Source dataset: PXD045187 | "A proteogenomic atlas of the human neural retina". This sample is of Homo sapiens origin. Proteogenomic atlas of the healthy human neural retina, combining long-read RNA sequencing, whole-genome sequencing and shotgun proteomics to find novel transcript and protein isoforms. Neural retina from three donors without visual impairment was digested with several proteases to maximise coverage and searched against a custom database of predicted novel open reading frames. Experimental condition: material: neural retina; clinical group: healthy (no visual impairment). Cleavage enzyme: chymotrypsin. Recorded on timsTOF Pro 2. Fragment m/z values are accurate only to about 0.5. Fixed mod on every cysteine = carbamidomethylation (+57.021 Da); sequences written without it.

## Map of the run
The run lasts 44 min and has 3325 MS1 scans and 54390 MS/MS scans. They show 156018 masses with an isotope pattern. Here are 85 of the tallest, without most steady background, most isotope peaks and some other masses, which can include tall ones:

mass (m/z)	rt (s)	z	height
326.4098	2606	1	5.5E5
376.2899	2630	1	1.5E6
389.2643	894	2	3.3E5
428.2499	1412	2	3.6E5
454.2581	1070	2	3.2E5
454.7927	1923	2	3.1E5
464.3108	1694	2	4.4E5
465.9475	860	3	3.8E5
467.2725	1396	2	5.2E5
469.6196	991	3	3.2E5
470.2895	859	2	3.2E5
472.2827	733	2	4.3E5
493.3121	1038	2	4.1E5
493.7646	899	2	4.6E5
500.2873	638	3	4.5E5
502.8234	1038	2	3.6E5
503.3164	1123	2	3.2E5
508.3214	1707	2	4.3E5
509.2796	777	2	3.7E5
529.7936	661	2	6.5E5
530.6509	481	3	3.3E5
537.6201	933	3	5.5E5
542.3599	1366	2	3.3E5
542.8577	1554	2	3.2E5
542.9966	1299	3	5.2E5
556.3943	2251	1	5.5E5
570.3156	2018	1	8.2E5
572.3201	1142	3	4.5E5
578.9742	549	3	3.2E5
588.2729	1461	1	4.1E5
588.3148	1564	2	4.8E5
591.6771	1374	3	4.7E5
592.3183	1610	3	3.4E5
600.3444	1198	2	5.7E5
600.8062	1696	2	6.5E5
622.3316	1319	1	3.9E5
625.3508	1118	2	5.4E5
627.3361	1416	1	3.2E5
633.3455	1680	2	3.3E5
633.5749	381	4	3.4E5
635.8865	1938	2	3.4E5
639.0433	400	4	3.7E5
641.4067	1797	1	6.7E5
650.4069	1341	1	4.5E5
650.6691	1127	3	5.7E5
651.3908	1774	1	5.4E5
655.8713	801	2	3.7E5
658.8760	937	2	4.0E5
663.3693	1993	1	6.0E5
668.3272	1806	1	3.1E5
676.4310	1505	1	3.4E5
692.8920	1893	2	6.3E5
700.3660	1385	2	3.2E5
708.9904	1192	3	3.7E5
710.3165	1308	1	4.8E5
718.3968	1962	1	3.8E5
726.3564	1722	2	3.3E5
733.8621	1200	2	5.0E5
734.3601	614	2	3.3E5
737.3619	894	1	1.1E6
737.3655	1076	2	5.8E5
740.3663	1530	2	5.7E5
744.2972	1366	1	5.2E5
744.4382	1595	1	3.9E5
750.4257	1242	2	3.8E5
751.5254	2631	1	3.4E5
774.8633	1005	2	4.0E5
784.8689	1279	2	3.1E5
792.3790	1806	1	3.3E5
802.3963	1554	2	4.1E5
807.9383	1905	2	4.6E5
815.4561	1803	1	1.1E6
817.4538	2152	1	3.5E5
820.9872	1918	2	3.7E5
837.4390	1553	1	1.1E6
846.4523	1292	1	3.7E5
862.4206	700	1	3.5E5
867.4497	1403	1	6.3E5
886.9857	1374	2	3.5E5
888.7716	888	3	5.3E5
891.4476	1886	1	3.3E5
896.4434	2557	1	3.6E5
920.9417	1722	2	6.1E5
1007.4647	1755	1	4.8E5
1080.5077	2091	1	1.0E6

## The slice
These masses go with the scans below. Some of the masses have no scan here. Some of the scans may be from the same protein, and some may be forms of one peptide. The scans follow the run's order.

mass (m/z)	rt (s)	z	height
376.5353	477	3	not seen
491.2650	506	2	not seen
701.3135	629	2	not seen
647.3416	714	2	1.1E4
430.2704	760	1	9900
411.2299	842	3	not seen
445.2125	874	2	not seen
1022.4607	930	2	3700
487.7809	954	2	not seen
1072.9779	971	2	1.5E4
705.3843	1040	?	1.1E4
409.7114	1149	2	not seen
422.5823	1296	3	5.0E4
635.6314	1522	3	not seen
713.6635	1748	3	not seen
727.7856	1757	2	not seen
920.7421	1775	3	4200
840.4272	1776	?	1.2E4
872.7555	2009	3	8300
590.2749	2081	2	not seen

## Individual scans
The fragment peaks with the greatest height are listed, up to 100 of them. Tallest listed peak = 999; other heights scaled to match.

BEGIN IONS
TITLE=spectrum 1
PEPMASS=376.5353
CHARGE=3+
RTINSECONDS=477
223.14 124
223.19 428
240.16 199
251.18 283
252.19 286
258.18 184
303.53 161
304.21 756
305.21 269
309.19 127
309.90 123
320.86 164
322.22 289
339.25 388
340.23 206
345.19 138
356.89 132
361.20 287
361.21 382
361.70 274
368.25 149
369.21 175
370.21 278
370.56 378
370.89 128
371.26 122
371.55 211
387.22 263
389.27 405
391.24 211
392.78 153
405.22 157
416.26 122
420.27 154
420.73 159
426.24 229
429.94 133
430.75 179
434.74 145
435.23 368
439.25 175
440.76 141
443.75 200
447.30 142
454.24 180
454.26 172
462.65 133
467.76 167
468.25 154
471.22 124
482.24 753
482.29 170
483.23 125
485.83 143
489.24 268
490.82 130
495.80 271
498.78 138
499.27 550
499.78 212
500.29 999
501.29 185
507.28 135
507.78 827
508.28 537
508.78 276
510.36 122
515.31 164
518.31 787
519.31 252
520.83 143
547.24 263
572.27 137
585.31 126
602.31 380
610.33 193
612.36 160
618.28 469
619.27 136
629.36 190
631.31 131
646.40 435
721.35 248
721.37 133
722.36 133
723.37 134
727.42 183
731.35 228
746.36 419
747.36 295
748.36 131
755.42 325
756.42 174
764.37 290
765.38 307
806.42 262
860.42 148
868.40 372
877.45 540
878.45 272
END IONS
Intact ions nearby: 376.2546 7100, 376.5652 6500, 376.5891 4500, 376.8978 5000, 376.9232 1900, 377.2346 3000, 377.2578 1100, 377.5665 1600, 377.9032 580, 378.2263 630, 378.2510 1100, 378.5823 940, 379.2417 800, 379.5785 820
Fragment ions: {"y3 +EKL": 389.27, "y4 +E": 518.31, "y5 +K": 646.40, "y6 +C": 806.42, "y7 +A": 877.45, "y7^2+": 439.25, "y8^2+ +L": 495.80, "b2 +HL": 251.18, "b3 +A": 322.22, "b4 +C": 482.24, "b5 +K": 610.33, "b6^2+ +E": 370.21, "b7 +E": 868.40, "b7^2+": 434.74, "b8^2+ +K": 498.78, "b3-18": 304.21, "a2": 223.19, "y4 iso1": 519.31, "y7 iso1": 878.45}
Possible peptides: {"HLACKEEKL": 0.99}

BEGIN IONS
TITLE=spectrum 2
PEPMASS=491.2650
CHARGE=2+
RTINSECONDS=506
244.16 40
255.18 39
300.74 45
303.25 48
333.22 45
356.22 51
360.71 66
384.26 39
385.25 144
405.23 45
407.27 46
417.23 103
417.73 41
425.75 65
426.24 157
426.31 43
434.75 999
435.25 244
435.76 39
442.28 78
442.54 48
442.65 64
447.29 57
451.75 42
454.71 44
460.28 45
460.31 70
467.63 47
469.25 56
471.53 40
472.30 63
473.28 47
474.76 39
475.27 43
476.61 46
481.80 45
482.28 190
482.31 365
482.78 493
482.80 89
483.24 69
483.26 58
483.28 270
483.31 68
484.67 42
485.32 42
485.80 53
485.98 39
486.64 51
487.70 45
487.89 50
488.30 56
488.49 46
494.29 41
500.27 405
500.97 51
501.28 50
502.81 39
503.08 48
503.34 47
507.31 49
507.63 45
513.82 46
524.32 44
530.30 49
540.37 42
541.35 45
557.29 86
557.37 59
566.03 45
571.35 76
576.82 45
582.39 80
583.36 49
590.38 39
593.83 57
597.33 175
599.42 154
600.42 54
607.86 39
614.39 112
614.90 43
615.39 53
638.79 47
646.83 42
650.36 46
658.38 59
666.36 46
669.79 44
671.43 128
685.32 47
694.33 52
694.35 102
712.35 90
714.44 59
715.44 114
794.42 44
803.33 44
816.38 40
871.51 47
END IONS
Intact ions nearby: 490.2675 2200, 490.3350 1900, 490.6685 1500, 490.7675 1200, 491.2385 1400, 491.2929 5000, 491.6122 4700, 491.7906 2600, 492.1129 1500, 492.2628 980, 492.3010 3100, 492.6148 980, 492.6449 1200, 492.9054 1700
Fragment ions: {"y5": 597.33, "y6 +D": 712.35, "b3 +RID": 385.25, "b4 +D": 500.27, "b5 +G": 557.29, "b6 +H": 694.35, "b4-17": 483.28}
Possible peptides: {"RIDDGHRL": 0.95}

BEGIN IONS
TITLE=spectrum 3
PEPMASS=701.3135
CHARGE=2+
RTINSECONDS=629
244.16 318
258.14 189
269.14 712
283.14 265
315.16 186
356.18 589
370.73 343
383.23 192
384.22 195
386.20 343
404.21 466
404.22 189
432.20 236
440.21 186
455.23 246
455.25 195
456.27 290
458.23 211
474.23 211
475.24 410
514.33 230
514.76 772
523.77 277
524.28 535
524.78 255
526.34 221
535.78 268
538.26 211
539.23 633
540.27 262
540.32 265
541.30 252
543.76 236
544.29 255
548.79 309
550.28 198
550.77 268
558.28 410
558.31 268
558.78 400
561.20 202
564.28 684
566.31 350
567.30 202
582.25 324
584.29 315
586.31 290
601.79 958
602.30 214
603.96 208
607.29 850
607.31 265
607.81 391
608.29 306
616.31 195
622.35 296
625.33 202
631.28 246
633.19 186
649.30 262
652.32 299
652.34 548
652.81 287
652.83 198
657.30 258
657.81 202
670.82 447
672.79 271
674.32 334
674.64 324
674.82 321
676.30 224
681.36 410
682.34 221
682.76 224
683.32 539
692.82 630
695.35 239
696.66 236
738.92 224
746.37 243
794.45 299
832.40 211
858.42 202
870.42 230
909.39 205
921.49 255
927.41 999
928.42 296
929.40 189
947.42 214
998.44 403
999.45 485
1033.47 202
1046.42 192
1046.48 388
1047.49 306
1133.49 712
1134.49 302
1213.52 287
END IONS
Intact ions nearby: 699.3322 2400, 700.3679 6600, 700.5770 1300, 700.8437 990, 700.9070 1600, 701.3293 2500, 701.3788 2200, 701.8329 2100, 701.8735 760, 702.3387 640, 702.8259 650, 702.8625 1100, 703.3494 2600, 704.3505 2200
Fragment ions: {"y2 +SY": 269.14, "y3 +S": 356.18, "y4 +V": 455.23, "y8": 870.42, "y9 +G": 927.41, "y10 +A": 998.44, "y12 +SQ": 1213.52, "y12^2+": 607.29, "y13^2+ +T": 657.81, "b4": 404.21, "b5 +A": 475.24, "b10": 947.42, "b11 +V": 1046.48, "b12 +S": 1133.49, "y9-18": 909.39, "b3-18": 258.14, "b4-18": 386.20, "b5-17": 458.23, "b6-18": 514.33, "y9 iso1": 928.42, "b11 iso1": 1047.49, "b12 iso1": 1134.49}
Possible peptides: {"STSQAGDRGSVSSY": 0.99}

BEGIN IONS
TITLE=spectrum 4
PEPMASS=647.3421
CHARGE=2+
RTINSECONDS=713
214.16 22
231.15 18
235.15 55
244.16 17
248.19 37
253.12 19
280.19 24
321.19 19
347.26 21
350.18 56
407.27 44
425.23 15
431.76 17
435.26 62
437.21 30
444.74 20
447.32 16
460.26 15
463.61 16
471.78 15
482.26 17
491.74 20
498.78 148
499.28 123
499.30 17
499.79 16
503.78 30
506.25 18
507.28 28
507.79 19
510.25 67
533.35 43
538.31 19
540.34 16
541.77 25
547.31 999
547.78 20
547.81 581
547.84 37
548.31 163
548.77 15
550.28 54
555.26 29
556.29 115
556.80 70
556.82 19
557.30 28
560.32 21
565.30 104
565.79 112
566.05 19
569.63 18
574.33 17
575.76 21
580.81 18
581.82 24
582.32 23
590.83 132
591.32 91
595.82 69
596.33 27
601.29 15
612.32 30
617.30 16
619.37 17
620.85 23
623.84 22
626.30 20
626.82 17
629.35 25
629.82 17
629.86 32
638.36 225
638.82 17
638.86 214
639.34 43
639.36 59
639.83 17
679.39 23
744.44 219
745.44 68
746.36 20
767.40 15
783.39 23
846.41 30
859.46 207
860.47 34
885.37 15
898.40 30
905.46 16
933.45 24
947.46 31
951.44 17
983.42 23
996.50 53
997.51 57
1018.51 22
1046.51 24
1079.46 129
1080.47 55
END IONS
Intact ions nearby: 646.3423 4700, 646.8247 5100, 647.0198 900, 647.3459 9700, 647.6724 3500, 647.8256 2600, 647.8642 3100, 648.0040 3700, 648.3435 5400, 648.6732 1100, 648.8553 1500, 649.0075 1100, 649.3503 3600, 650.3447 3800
Fragment ions: {"y2 +TK": 248.19, "y3 +V": 347.26, "y5 +SV": 533.35, "y7 +PN": 744.44, "y8 +D": 859.46, "y9 +H": 996.50, "y9^2+": 498.78, "y10^2+ +P": 547.31, "y11^2+ +S": 590.83, "b4": 435.26, "b5 +D": 550.28, "b9": 947.46, "b10 +V": 1046.51, "b3-18": 280.19, "a4": 407.27, "p-18^2+": 638.36, "y7 iso1": 745.44, "y8 iso1": 860.47}
Possible peptides: {"LSPHDPNSVVTK": 0.99}

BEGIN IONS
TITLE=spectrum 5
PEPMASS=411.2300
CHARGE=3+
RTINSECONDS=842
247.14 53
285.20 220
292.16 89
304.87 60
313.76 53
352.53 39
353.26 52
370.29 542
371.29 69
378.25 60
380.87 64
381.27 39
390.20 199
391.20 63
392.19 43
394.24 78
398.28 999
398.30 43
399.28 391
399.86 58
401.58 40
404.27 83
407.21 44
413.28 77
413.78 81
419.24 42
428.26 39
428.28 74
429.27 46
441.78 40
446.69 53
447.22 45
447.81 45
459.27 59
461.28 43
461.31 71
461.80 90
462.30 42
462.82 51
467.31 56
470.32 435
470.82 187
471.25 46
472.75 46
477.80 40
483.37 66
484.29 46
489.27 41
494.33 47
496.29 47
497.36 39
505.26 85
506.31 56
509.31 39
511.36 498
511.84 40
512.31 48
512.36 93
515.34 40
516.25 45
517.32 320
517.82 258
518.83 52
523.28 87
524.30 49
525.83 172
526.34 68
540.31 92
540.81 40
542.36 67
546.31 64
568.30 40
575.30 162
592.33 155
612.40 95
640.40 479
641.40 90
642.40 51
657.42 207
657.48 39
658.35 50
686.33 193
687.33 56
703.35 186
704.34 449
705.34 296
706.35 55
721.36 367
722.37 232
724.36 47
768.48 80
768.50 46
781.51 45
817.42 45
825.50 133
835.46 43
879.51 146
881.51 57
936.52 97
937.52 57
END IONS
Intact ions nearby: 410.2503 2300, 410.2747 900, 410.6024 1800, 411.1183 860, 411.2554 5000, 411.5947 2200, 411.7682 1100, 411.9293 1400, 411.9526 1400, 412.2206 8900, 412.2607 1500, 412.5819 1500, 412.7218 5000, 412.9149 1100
Fragment ions: {"y3 +PQY": 407.21, "y5 +KG": 592.33, "y6 +E": 721.36, "b2 +RQ": 285.20, "b3 +L": 398.28, "b4 +I": 511.36, "b5 +E": 640.40, "b6 +K": 768.48, "b7 +G": 825.50, "b8^2+ +P": 461.80, "b9^2+ +Q": 525.83, "y2-18": 292.16, "y3-17": 390.20, "y5-17": 575.30, "y6-18": 703.35, "b3-17": 381.27, "b4-17": 494.33, "b7-18^2+": 404.27, "a3": 370.29, "y3-17 iso1": 391.20, "b5 iso1": 641.40}
Possible peptides: {"RQLIEKGPQY": 0.99}

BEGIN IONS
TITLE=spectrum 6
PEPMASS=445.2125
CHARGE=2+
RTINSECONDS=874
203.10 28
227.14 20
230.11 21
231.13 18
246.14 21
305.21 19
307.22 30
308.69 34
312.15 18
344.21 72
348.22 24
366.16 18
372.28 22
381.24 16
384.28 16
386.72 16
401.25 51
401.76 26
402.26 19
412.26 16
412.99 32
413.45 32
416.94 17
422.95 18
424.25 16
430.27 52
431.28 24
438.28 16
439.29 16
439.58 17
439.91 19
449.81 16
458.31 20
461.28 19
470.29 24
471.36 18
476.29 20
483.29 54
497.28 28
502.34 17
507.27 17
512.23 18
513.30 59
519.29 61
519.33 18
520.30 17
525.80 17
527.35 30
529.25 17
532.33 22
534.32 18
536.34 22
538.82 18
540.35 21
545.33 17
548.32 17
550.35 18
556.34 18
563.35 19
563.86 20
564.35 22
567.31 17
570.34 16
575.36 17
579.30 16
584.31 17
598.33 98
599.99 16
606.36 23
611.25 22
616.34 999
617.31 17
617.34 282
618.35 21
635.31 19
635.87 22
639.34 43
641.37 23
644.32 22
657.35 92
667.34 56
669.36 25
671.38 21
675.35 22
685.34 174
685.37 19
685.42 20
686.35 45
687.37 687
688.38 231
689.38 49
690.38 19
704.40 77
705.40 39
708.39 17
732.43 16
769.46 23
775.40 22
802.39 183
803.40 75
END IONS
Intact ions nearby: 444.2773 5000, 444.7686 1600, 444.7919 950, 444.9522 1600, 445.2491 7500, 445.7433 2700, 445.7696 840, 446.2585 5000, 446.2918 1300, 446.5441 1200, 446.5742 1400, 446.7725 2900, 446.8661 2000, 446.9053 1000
Fragment ions: {"y4": 519.29, "y5 +P": 616.34, "y6 +A": 687.37, "y7 +D": 802.39, "b2 +SD": 203.10, "b5 +APR": 527.35, "b7 +GT": 685.34, "y5-18": 598.33, "y6-18": 669.36, "b7-18": 667.34, "a3": 246.14, "a7": 657.35, "y5 iso1": 617.31, "y6 iso1": 688.38, "y7 iso1": 803.40}
Possible peptides: {"SDAPRGTW": 0.99}

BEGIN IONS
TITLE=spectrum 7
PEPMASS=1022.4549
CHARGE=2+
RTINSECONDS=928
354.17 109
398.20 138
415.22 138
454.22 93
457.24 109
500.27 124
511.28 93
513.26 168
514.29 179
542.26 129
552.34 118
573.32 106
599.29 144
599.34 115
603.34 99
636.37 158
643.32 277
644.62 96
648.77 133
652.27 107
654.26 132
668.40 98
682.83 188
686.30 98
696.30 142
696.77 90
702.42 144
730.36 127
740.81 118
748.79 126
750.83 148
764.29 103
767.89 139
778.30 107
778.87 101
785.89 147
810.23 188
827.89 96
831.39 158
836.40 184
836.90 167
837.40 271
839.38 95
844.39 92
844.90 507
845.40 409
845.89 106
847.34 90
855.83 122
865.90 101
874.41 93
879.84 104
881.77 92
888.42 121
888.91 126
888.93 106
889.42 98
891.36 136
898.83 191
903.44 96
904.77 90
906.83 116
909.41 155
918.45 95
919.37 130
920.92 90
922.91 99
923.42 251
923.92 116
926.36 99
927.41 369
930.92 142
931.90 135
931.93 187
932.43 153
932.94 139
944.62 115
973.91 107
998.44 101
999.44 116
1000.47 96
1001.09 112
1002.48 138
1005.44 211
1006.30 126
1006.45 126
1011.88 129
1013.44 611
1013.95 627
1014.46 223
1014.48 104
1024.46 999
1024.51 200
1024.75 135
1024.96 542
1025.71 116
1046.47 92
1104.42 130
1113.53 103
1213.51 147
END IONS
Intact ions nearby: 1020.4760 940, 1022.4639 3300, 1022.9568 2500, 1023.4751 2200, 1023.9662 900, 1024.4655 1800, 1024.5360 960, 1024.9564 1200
Against scan 3, this peptide measures about 642.28 Da heavier. Recurring here: scan 3's y9, y10 and y12. Shifted by that mass: scan 3's b4 to 1046.47 (b11 here).
Fragment ions: {"y5": 542.26, "y6 +G": 599.29, "y9 +GDR": 927.41, "y10 +A": 998.44, "y12 +SQ": 1213.51, "b5": 415.22, "b6 +V": 514.29, "b7 +E": 643.32, "b8 +S": 730.36, "b9 +T": 831.39, "b10 +S": 918.45, "b11 +Q": 1046.47, "b18^2+": 844.90, "b5-17": 398.20, "a8": 702.42, "p-18^2+": 1013.95}
Possible peptides: {"NATGAVESTSQAGDRGSVSSY": 0.90}

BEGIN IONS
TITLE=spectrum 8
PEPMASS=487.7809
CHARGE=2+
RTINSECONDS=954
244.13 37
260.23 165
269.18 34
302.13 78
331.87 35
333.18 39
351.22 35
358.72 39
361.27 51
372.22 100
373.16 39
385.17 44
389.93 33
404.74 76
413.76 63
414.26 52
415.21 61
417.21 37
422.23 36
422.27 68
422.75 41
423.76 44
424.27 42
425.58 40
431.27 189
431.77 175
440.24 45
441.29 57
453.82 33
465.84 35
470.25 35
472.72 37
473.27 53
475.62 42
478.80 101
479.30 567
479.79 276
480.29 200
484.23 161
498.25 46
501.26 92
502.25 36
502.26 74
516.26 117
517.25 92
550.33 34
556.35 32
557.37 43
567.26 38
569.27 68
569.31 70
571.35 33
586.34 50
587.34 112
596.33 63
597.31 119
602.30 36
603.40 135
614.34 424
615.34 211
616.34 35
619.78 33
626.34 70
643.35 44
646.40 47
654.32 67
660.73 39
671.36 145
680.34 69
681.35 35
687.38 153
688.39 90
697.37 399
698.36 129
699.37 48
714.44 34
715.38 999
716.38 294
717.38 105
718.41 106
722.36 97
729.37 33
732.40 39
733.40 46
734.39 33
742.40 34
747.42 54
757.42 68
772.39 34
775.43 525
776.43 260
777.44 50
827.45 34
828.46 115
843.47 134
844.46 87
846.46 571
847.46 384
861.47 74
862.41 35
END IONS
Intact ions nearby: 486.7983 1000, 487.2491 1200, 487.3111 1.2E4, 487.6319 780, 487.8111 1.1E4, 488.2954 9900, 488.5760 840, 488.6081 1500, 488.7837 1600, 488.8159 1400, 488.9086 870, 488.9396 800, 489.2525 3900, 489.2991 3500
Fragment ions: {"y2 +KL": 260.23, "y3 +T": 361.27, "y5 +EL": 603.40, "y6 +D": 718.41, "y7 +G": 775.43, "y8 +A": 846.46, "b4": 372.22, "b5 +E": 501.26, "b6 +L": 614.34, "b7 +T": 715.38, "b8 +K": 843.47, "y7-18": 757.42, "y8-18": 828.46, "b5-17": 484.23, "b6-18": 596.33, "b6-17": 597.31, "b7-18": 697.37, "a7": 687.38, "p-18^2+": 478.80, "b5 iso1": 502.25, "b6 iso1": 615.34, "b7 iso1": 716.38, "y7 iso1": 776.43, "b8 iso1": 844.46, "y8 iso1": 847.46}
Possible peptides: {"KAGDELTKL": 0.99}

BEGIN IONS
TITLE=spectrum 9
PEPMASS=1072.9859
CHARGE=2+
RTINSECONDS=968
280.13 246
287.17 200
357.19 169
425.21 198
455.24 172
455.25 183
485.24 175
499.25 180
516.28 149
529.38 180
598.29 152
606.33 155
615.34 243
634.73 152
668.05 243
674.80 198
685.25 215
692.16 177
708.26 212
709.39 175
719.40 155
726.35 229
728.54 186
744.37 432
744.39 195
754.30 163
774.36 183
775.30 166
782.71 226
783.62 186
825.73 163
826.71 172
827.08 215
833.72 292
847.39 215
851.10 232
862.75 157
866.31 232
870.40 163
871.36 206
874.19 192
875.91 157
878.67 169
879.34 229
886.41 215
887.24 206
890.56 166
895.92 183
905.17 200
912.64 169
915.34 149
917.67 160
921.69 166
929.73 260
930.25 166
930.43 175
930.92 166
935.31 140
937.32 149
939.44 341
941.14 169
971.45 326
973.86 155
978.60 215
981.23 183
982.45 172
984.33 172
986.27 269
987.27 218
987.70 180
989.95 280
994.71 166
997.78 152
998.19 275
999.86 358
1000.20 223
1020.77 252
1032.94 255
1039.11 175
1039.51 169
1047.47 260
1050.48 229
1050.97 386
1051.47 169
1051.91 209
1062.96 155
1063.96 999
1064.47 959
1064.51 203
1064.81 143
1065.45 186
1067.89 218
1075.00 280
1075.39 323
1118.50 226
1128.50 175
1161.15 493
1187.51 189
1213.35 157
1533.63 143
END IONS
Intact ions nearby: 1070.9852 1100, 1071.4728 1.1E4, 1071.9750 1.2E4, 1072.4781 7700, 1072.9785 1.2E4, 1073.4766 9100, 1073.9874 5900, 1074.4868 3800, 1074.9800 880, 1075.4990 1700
Against scan 7, this peptide measures about 101.06 Da heavier. Shifted by that mass: that scan's b5 to 516.28 (b6 here), b6 to 615.34 (b7 here), b7 to 744.37 (b8 here).
Fragment ions: {"y4": 455.25, "y8": 870.40, "y17^2+": 851.10, "b3 +TNA": 287.17, "b6 +TGA": 516.28, "b7 +V": 615.34, "b8 +E": 744.37, "b6-17": 499.25, "b7-17": 598.29, "b8-18": 726.35, "b10-17": 915.34, "p-18^2+": 1063.96}
Possible peptides: {"TNATGAVESTSQAGDRGSVSSY": 0.99}

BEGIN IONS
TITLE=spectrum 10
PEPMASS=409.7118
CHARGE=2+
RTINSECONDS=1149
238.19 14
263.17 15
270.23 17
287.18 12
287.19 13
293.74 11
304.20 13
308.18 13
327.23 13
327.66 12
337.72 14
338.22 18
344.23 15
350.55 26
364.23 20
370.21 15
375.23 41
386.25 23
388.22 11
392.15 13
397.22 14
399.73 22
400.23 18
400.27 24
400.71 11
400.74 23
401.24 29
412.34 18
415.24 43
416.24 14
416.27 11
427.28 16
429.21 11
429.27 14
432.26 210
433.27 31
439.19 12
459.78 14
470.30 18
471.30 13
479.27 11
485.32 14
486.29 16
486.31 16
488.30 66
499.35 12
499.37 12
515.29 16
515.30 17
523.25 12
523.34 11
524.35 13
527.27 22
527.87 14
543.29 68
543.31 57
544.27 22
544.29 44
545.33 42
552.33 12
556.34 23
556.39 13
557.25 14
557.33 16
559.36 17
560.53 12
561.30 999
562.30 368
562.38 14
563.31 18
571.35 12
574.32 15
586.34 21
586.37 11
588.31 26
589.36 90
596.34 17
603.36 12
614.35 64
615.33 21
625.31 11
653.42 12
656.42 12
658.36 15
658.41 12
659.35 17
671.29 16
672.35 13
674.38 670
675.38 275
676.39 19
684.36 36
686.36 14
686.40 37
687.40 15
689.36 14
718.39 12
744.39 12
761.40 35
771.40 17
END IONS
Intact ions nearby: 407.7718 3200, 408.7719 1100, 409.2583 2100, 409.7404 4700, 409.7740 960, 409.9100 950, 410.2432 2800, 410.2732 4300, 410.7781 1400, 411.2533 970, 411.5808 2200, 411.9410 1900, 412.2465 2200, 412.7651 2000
Fragment ions: {"y3 +RAW": 432.26, "y4 +E": 561.30, "y5 +L": 674.38, "y6 +S": 761.40, "b6": 614.35, "y3-17": 415.24, "a6": 586.34, "p-18^2+": 400.74, "y3-17 iso1": 416.24, "y3 iso1": 433.27, "y4 iso1": 562.30, "b6 iso1": 615.33, "y5 iso1": 675.38}
Possible peptides: {"GSLERAW": 0.99}

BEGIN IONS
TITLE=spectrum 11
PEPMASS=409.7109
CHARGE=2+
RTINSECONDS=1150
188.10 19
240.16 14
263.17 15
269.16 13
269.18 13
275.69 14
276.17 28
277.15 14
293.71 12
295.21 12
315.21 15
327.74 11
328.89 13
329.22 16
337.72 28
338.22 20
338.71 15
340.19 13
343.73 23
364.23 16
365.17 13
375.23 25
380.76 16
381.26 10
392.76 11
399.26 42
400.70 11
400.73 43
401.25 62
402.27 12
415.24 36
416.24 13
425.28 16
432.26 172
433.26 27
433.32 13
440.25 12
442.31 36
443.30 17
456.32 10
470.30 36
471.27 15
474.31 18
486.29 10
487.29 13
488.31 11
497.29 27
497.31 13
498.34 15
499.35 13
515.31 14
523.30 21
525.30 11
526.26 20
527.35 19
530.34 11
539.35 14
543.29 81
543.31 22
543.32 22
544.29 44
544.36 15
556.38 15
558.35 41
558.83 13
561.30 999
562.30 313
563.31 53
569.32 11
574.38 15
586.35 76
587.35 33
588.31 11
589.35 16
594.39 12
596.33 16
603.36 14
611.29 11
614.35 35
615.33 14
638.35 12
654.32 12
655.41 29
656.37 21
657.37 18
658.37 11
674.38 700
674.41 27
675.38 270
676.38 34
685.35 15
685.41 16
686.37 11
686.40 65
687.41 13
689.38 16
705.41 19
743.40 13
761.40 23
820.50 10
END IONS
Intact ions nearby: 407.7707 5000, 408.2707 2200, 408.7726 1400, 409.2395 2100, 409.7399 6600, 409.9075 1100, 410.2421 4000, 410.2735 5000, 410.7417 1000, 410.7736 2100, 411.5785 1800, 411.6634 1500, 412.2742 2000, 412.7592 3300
Same precursor as scan 10 and at about the same time. Shared peaks include scan 10's b6, y3, y4, y5 and y6.
Fragment ions: {"y2 +AW": 276.17, "y3 +R": 432.26, "y4 +E": 561.30, "y5 +L": 674.38, "y5^2+": 337.72, "y6 +S": 761.40, "b5": 543.29, "b6 +A": 614.35, "y3-17": 415.24, "b5-17": 526.26, "a6": 586.35, "p-18^2+": 400.73, "y3-17 iso1": 416.24, "y3 iso1": 433.26, "y4 iso1": 562.30, "b6 iso1": 615.33}
Possible peptides: {"GSLERAW": 0.95}

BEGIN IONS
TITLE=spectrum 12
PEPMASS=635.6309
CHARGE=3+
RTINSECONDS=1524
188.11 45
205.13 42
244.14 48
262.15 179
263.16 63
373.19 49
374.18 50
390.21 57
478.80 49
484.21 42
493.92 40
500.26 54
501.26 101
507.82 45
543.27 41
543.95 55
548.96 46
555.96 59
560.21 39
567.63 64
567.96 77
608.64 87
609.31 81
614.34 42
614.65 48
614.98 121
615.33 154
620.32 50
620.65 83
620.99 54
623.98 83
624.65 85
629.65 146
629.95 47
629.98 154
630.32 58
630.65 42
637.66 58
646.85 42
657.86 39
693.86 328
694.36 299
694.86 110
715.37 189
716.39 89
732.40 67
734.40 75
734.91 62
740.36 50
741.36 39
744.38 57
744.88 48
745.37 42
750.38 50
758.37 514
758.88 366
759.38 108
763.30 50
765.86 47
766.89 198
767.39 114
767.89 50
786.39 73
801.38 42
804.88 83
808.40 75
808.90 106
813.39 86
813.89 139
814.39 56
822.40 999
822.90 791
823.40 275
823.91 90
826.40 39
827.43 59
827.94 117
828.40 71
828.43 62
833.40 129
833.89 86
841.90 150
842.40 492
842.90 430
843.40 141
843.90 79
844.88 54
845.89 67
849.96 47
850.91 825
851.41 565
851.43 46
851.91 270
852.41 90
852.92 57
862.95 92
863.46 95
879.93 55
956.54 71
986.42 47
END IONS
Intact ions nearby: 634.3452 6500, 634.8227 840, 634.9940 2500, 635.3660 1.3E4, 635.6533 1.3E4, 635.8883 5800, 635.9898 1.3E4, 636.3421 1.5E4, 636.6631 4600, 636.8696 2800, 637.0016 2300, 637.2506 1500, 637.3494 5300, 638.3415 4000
Compared with scan 8, this peptide measures about 930.32 Da heavier. Recurring here: scan 8's b5, b6 and b7.
Fragment ions: {"y1 +W": 205.13, "y2 +G": 262.15, "y3 +Q": 390.21, "y6 +EDE": 763.30, "y13^2+": 767.39, "b5": 501.26, "b6 +L": 614.34, "b7 +T": 715.37, "b9 +KL": 956.54, "b13^2+": 693.86, "b14^2+ +E": 758.37, "b15^2+ +Q": 822.40, "b16^2+ +G": 850.91, "b15-18^2+": 813.39, "b16-18^2+": 841.90, "p-18^3+": 629.98, "b7 iso1": 716.39}
Possible peptides: {"KAGDELTKLGEEDEQGW": 0.99}

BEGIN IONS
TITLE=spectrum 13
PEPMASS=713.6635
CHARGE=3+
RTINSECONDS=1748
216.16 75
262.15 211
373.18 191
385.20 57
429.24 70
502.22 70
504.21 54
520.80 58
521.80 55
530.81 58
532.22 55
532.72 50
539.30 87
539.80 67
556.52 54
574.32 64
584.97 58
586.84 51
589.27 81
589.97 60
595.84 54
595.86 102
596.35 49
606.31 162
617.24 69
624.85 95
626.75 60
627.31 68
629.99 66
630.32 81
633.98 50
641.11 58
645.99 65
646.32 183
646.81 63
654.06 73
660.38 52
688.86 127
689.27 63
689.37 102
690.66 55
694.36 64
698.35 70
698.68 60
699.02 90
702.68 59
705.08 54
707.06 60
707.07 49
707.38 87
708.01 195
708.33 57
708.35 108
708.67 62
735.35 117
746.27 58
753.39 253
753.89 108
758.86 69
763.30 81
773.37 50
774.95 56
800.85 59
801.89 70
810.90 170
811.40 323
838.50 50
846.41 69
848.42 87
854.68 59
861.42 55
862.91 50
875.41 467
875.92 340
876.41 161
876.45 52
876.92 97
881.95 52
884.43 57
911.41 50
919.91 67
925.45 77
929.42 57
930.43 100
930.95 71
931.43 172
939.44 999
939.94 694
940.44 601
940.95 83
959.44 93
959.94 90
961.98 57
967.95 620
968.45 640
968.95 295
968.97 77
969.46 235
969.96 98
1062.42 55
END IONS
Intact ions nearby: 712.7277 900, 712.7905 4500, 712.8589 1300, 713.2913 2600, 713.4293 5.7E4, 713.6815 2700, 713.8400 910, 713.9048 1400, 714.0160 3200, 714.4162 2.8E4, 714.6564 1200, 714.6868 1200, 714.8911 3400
Compared with scan 12, the neutral mass is about 234.10 Da heavier. Recurring here: that scan's y2 and y6. Shifted by that mass, divided by the ion's charge: that scan's b5 to 735.35 (b7 here), b6 to 848.42 (b8 here), b13^2+ to 810.90 (b15^2+ here), b14^2+ to 875.41 (b16^2+ here), b15^2+ to 939.44 (b17^2+ here).
Fragment ions: {"y2 +GW": 262.15, "y6": 763.30, "y9 +LGE": 1062.42, "y11^2+ +TK": 646.32, "b6": 606.31, "b7 +E": 735.35, "b8 +L": 848.42, "b10^2+ +TK": 539.30, "b13^2+ +LGE": 688.86, "b14^2+ +E": 753.39, "b15^2+ +D": 810.90, "b16^2+ +E": 875.41, "b17^2+ +Q": 939.44, "b18^2+ +G": 968.45, "y3-17": 373.18, "b6-17": 589.27, "b17-18^2+": 930.43, "a7": 707.38, "y10^2+ or b11^2+": 595.86, "y8-18 or b9-18": 931.43, "p-18^3+": 708.01}
Possible peptides: {"SFKAGDELTKLGEEDEQGW": 0.99}

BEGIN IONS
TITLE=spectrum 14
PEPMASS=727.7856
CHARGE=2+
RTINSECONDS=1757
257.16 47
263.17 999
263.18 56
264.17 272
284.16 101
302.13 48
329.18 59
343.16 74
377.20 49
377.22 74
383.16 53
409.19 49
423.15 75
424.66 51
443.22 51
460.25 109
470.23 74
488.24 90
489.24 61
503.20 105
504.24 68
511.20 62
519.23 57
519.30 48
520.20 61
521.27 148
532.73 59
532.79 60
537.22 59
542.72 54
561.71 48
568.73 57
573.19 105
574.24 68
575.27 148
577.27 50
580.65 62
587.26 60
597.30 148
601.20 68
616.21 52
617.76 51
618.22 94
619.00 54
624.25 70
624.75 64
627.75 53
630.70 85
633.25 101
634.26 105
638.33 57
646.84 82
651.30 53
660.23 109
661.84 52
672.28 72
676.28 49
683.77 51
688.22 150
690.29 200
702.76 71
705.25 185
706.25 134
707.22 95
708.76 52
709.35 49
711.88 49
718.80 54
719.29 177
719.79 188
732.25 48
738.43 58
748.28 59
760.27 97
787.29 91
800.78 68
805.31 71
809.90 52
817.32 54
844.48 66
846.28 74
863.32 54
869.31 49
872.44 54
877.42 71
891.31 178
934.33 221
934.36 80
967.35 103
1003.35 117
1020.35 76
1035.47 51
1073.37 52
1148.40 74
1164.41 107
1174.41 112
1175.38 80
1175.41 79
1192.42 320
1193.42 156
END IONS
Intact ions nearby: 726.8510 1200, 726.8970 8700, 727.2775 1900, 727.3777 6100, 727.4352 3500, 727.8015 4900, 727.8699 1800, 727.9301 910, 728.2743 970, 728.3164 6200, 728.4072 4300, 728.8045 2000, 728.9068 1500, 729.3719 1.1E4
Fragment ions: {"y2 +PF": 263.17, "y3 +N": 377.22, "y5 +SG": 521.27, "y9": 967.35, "b3 +ATE": 302.13, "b4 +W": 488.24, "b5 +S": 575.27, "b6 +D": 690.29, "b7 +D": 805.31, "b8 +E": 934.33, "b11 +SGN": 1192.42, "y5-18": 503.20, "y6-17": 633.25, "y7-17": 748.28, "y8-17": 863.32, "b3-18": 284.16, "b4-18": 470.23, "b6-18": 672.28, "b7-18": 787.29, "b9-18": 1003.35, "b11-18": 1174.41, "a4": 460.25, "a11": 1164.41, "b11 iso1": 1193.42}
Possible peptides: {"ATEWSDDESGNPF": 0.99}

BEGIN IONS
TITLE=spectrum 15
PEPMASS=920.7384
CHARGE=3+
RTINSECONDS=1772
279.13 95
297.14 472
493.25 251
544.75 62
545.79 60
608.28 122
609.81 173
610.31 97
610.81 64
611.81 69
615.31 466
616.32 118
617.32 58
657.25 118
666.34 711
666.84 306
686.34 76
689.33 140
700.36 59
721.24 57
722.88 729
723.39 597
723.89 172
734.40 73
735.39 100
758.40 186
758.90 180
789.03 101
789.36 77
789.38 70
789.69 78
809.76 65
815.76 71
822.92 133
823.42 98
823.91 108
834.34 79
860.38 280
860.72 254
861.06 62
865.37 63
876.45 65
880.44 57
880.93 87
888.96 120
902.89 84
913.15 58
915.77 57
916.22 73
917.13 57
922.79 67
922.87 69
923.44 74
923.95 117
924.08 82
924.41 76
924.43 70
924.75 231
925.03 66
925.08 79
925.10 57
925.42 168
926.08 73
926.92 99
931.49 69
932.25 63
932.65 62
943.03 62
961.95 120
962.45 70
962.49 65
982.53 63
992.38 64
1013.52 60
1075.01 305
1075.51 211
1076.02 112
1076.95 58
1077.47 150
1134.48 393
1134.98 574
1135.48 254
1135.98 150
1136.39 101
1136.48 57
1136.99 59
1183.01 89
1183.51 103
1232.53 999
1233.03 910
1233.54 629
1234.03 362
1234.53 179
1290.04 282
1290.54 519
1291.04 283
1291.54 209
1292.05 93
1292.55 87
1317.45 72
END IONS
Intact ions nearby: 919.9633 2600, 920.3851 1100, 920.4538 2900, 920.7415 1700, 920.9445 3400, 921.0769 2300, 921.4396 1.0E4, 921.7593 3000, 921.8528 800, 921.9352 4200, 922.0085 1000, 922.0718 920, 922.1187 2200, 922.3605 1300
Fragment ions: {"y2 +DY": 297.14, "y4 +PV": 493.25, "y5 +D": 608.28, "y6 +D": 723.39, "b6": 734.40, "b10^2+": 609.81, "b11^2+ +I": 666.34, "b12^2+ +I": 722.88, "b13^2+ +A": 758.40, "b14^2+ +E": 822.92, "b15^2+ +D": 880.44, "b16^2+ +Y": 961.95, "b18^2+ +DD": 1077.47, "b19^2+ +D": 1134.98, "b20^2+ +P": 1183.51, "b21^2+ +V": 1232.53, "b22^2+ +D": 1290.54, "b22^3+": 860.72, "y2-18": 279.13}
Possible peptides: {"KHLEPEPEEEIIAEDYDDDPVDY": 0.99}

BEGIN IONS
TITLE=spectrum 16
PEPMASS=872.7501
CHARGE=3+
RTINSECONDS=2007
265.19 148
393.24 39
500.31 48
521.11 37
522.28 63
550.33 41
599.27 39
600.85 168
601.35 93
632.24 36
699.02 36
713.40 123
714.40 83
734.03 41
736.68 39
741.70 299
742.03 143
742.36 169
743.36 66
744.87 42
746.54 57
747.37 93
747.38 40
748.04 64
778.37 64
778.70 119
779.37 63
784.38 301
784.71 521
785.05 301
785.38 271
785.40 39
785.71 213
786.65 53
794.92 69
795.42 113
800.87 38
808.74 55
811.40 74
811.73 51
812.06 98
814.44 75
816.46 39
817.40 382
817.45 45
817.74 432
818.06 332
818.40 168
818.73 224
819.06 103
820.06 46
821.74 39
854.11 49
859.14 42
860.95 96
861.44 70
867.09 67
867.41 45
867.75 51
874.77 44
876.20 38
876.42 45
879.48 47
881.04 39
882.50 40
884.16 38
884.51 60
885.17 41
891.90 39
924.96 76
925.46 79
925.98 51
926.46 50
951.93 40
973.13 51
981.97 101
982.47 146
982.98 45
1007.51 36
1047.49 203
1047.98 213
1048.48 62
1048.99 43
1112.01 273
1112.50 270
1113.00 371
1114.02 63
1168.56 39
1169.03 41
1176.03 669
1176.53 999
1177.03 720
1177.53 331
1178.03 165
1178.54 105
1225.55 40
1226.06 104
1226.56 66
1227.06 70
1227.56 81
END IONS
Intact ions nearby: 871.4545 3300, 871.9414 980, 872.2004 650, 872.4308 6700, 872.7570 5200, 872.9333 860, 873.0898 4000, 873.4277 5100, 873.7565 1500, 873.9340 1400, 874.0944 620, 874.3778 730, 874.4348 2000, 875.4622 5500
Fragment ions: {"y2 +VF": 265.19, "y3 +Q": 393.24, "y4 +E": 522.28, "b5": 599.27, "b11^2+": 600.85, "b13^2+ +PQ": 713.40, "b14^2+ +Y": 794.92, "b16^2+ +ME": 924.96, "b17^2+ +N": 982.47, "b18^2+ +M": 1047.98, "b19^2+ +E": 1112.01, "b19^3+": 741.70, "b20^2+ +Q": 1176.53, "b20^3+": 784.71, "b21^2+ +V": 1226.06, "b21^3+": 817.74}
Possible peptides: {"EKVLEDVGKTTPQYMENMEQVF at M+1": 0.85, "EKVLEDVGKTTPQYMEN[Deamidated]MEQVF": 0.10}
The extra dalton could be deamidation or an isotope peak.

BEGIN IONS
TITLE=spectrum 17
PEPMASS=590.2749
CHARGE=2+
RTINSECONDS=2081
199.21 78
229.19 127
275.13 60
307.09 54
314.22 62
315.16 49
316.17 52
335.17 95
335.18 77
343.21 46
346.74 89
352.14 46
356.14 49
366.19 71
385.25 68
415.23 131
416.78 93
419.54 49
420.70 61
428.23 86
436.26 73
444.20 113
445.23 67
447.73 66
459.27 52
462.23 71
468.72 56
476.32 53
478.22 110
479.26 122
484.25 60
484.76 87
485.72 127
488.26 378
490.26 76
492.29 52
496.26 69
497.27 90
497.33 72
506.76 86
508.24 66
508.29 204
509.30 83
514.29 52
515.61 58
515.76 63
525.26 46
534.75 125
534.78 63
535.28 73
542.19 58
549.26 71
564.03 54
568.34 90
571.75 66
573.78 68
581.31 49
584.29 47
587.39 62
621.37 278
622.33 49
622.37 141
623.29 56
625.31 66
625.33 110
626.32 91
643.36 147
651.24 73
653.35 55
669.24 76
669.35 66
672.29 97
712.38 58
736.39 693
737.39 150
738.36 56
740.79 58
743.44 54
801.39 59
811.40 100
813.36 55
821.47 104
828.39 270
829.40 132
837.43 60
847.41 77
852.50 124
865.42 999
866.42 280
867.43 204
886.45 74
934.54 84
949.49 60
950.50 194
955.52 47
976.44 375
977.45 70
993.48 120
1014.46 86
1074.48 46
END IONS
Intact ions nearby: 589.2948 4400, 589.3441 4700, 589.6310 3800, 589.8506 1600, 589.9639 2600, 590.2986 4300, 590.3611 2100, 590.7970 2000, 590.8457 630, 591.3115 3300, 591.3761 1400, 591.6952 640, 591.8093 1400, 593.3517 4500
Fragment ions: {"y2 +WF": 352.14, "y3 +R": 508.29, "y4 +L": 621.37, "y5 +D": 736.39, "y6 +E": 865.42, "y7 +Q": 993.48, "y7^2+": 497.27, "b3 +DAQ": 315.16, "b4 +E": 444.20, "b6 +DL": 672.29, "b7 +R": 828.39, "b8 +W": 1014.46, "y2-17": 335.17, "y3-18": 490.26, "y6-18": 847.41, "y7-17": 976.44, "y7-18^2+": 488.26, "b5-17": 542.19, "b7-17": 811.40, "y3 iso1": 509.30, "y4 iso1": 622.33, "y5 iso1": 737.39, "b7 iso1": 829.40, "y6 iso1": 866.42, "y7-17 iso1": 977.45}
Possible peptides: {"DAQEDLRWF": 0.99}

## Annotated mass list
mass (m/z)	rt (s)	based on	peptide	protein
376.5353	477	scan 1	HLACKEEKL	PACSIN1
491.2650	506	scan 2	RIDDGHRL	PACSIN1 (or a close relative)
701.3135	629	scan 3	STSQAGDRGSVSSY	PACSIN1
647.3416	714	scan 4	LSPHDPNSVVTK	PQBP1
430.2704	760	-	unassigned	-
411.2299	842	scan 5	RQLIEKGPQY	PACSIN1
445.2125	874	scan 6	SDAPRGTW	PQBP1
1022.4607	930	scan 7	NATGAVESTSQAGDRGSVSSY	PACSIN1
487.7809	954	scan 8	KAGDELTKL	PACSIN1
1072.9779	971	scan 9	TNATGAVESTSQAGDRGSVSSY	PACSIN1
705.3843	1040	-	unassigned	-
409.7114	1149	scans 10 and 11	GSLERAW	PACSIN1
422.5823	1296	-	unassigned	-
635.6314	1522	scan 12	KAGDELTKLGEEDEQGW	PACSIN1
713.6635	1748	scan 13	SFKAGDELTKLGEEDEQGW	PACSIN1
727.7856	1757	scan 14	ATEWSDDESGNPF	PACSIN1
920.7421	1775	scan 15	KHLEPEPEEEIIAEDYDDDPVDY	PQBP1
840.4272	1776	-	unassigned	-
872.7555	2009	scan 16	EKVLEDVGKTTPQYMENMEQVF at M+1	PACSIN1
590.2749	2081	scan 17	DAQEDLRWF	PACSIN1

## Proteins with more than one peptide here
- Scans 1, 2, 3, 5, 7, 8, 9, 10, 11, 12, 13, 14, 16 and 17: 13 peptides of Protein kinase C and casein kinase substrate in neurons protein 1 (PACSIN1, Q9BY11). These scans cover residues 31-38, 68-84, 161-169, 210-231, 279-287, 329-350, 357-369 and 405-423 of its 444 residues. 1 of the peptides could also come from a close relative.
- Scans 4, 6 and 15: 3 peptides of Polyglutamine-binding protein 1 (PQBP1, O60828). These scans cover residues 18-40, 76-87 and 210-217 of its 265 residues.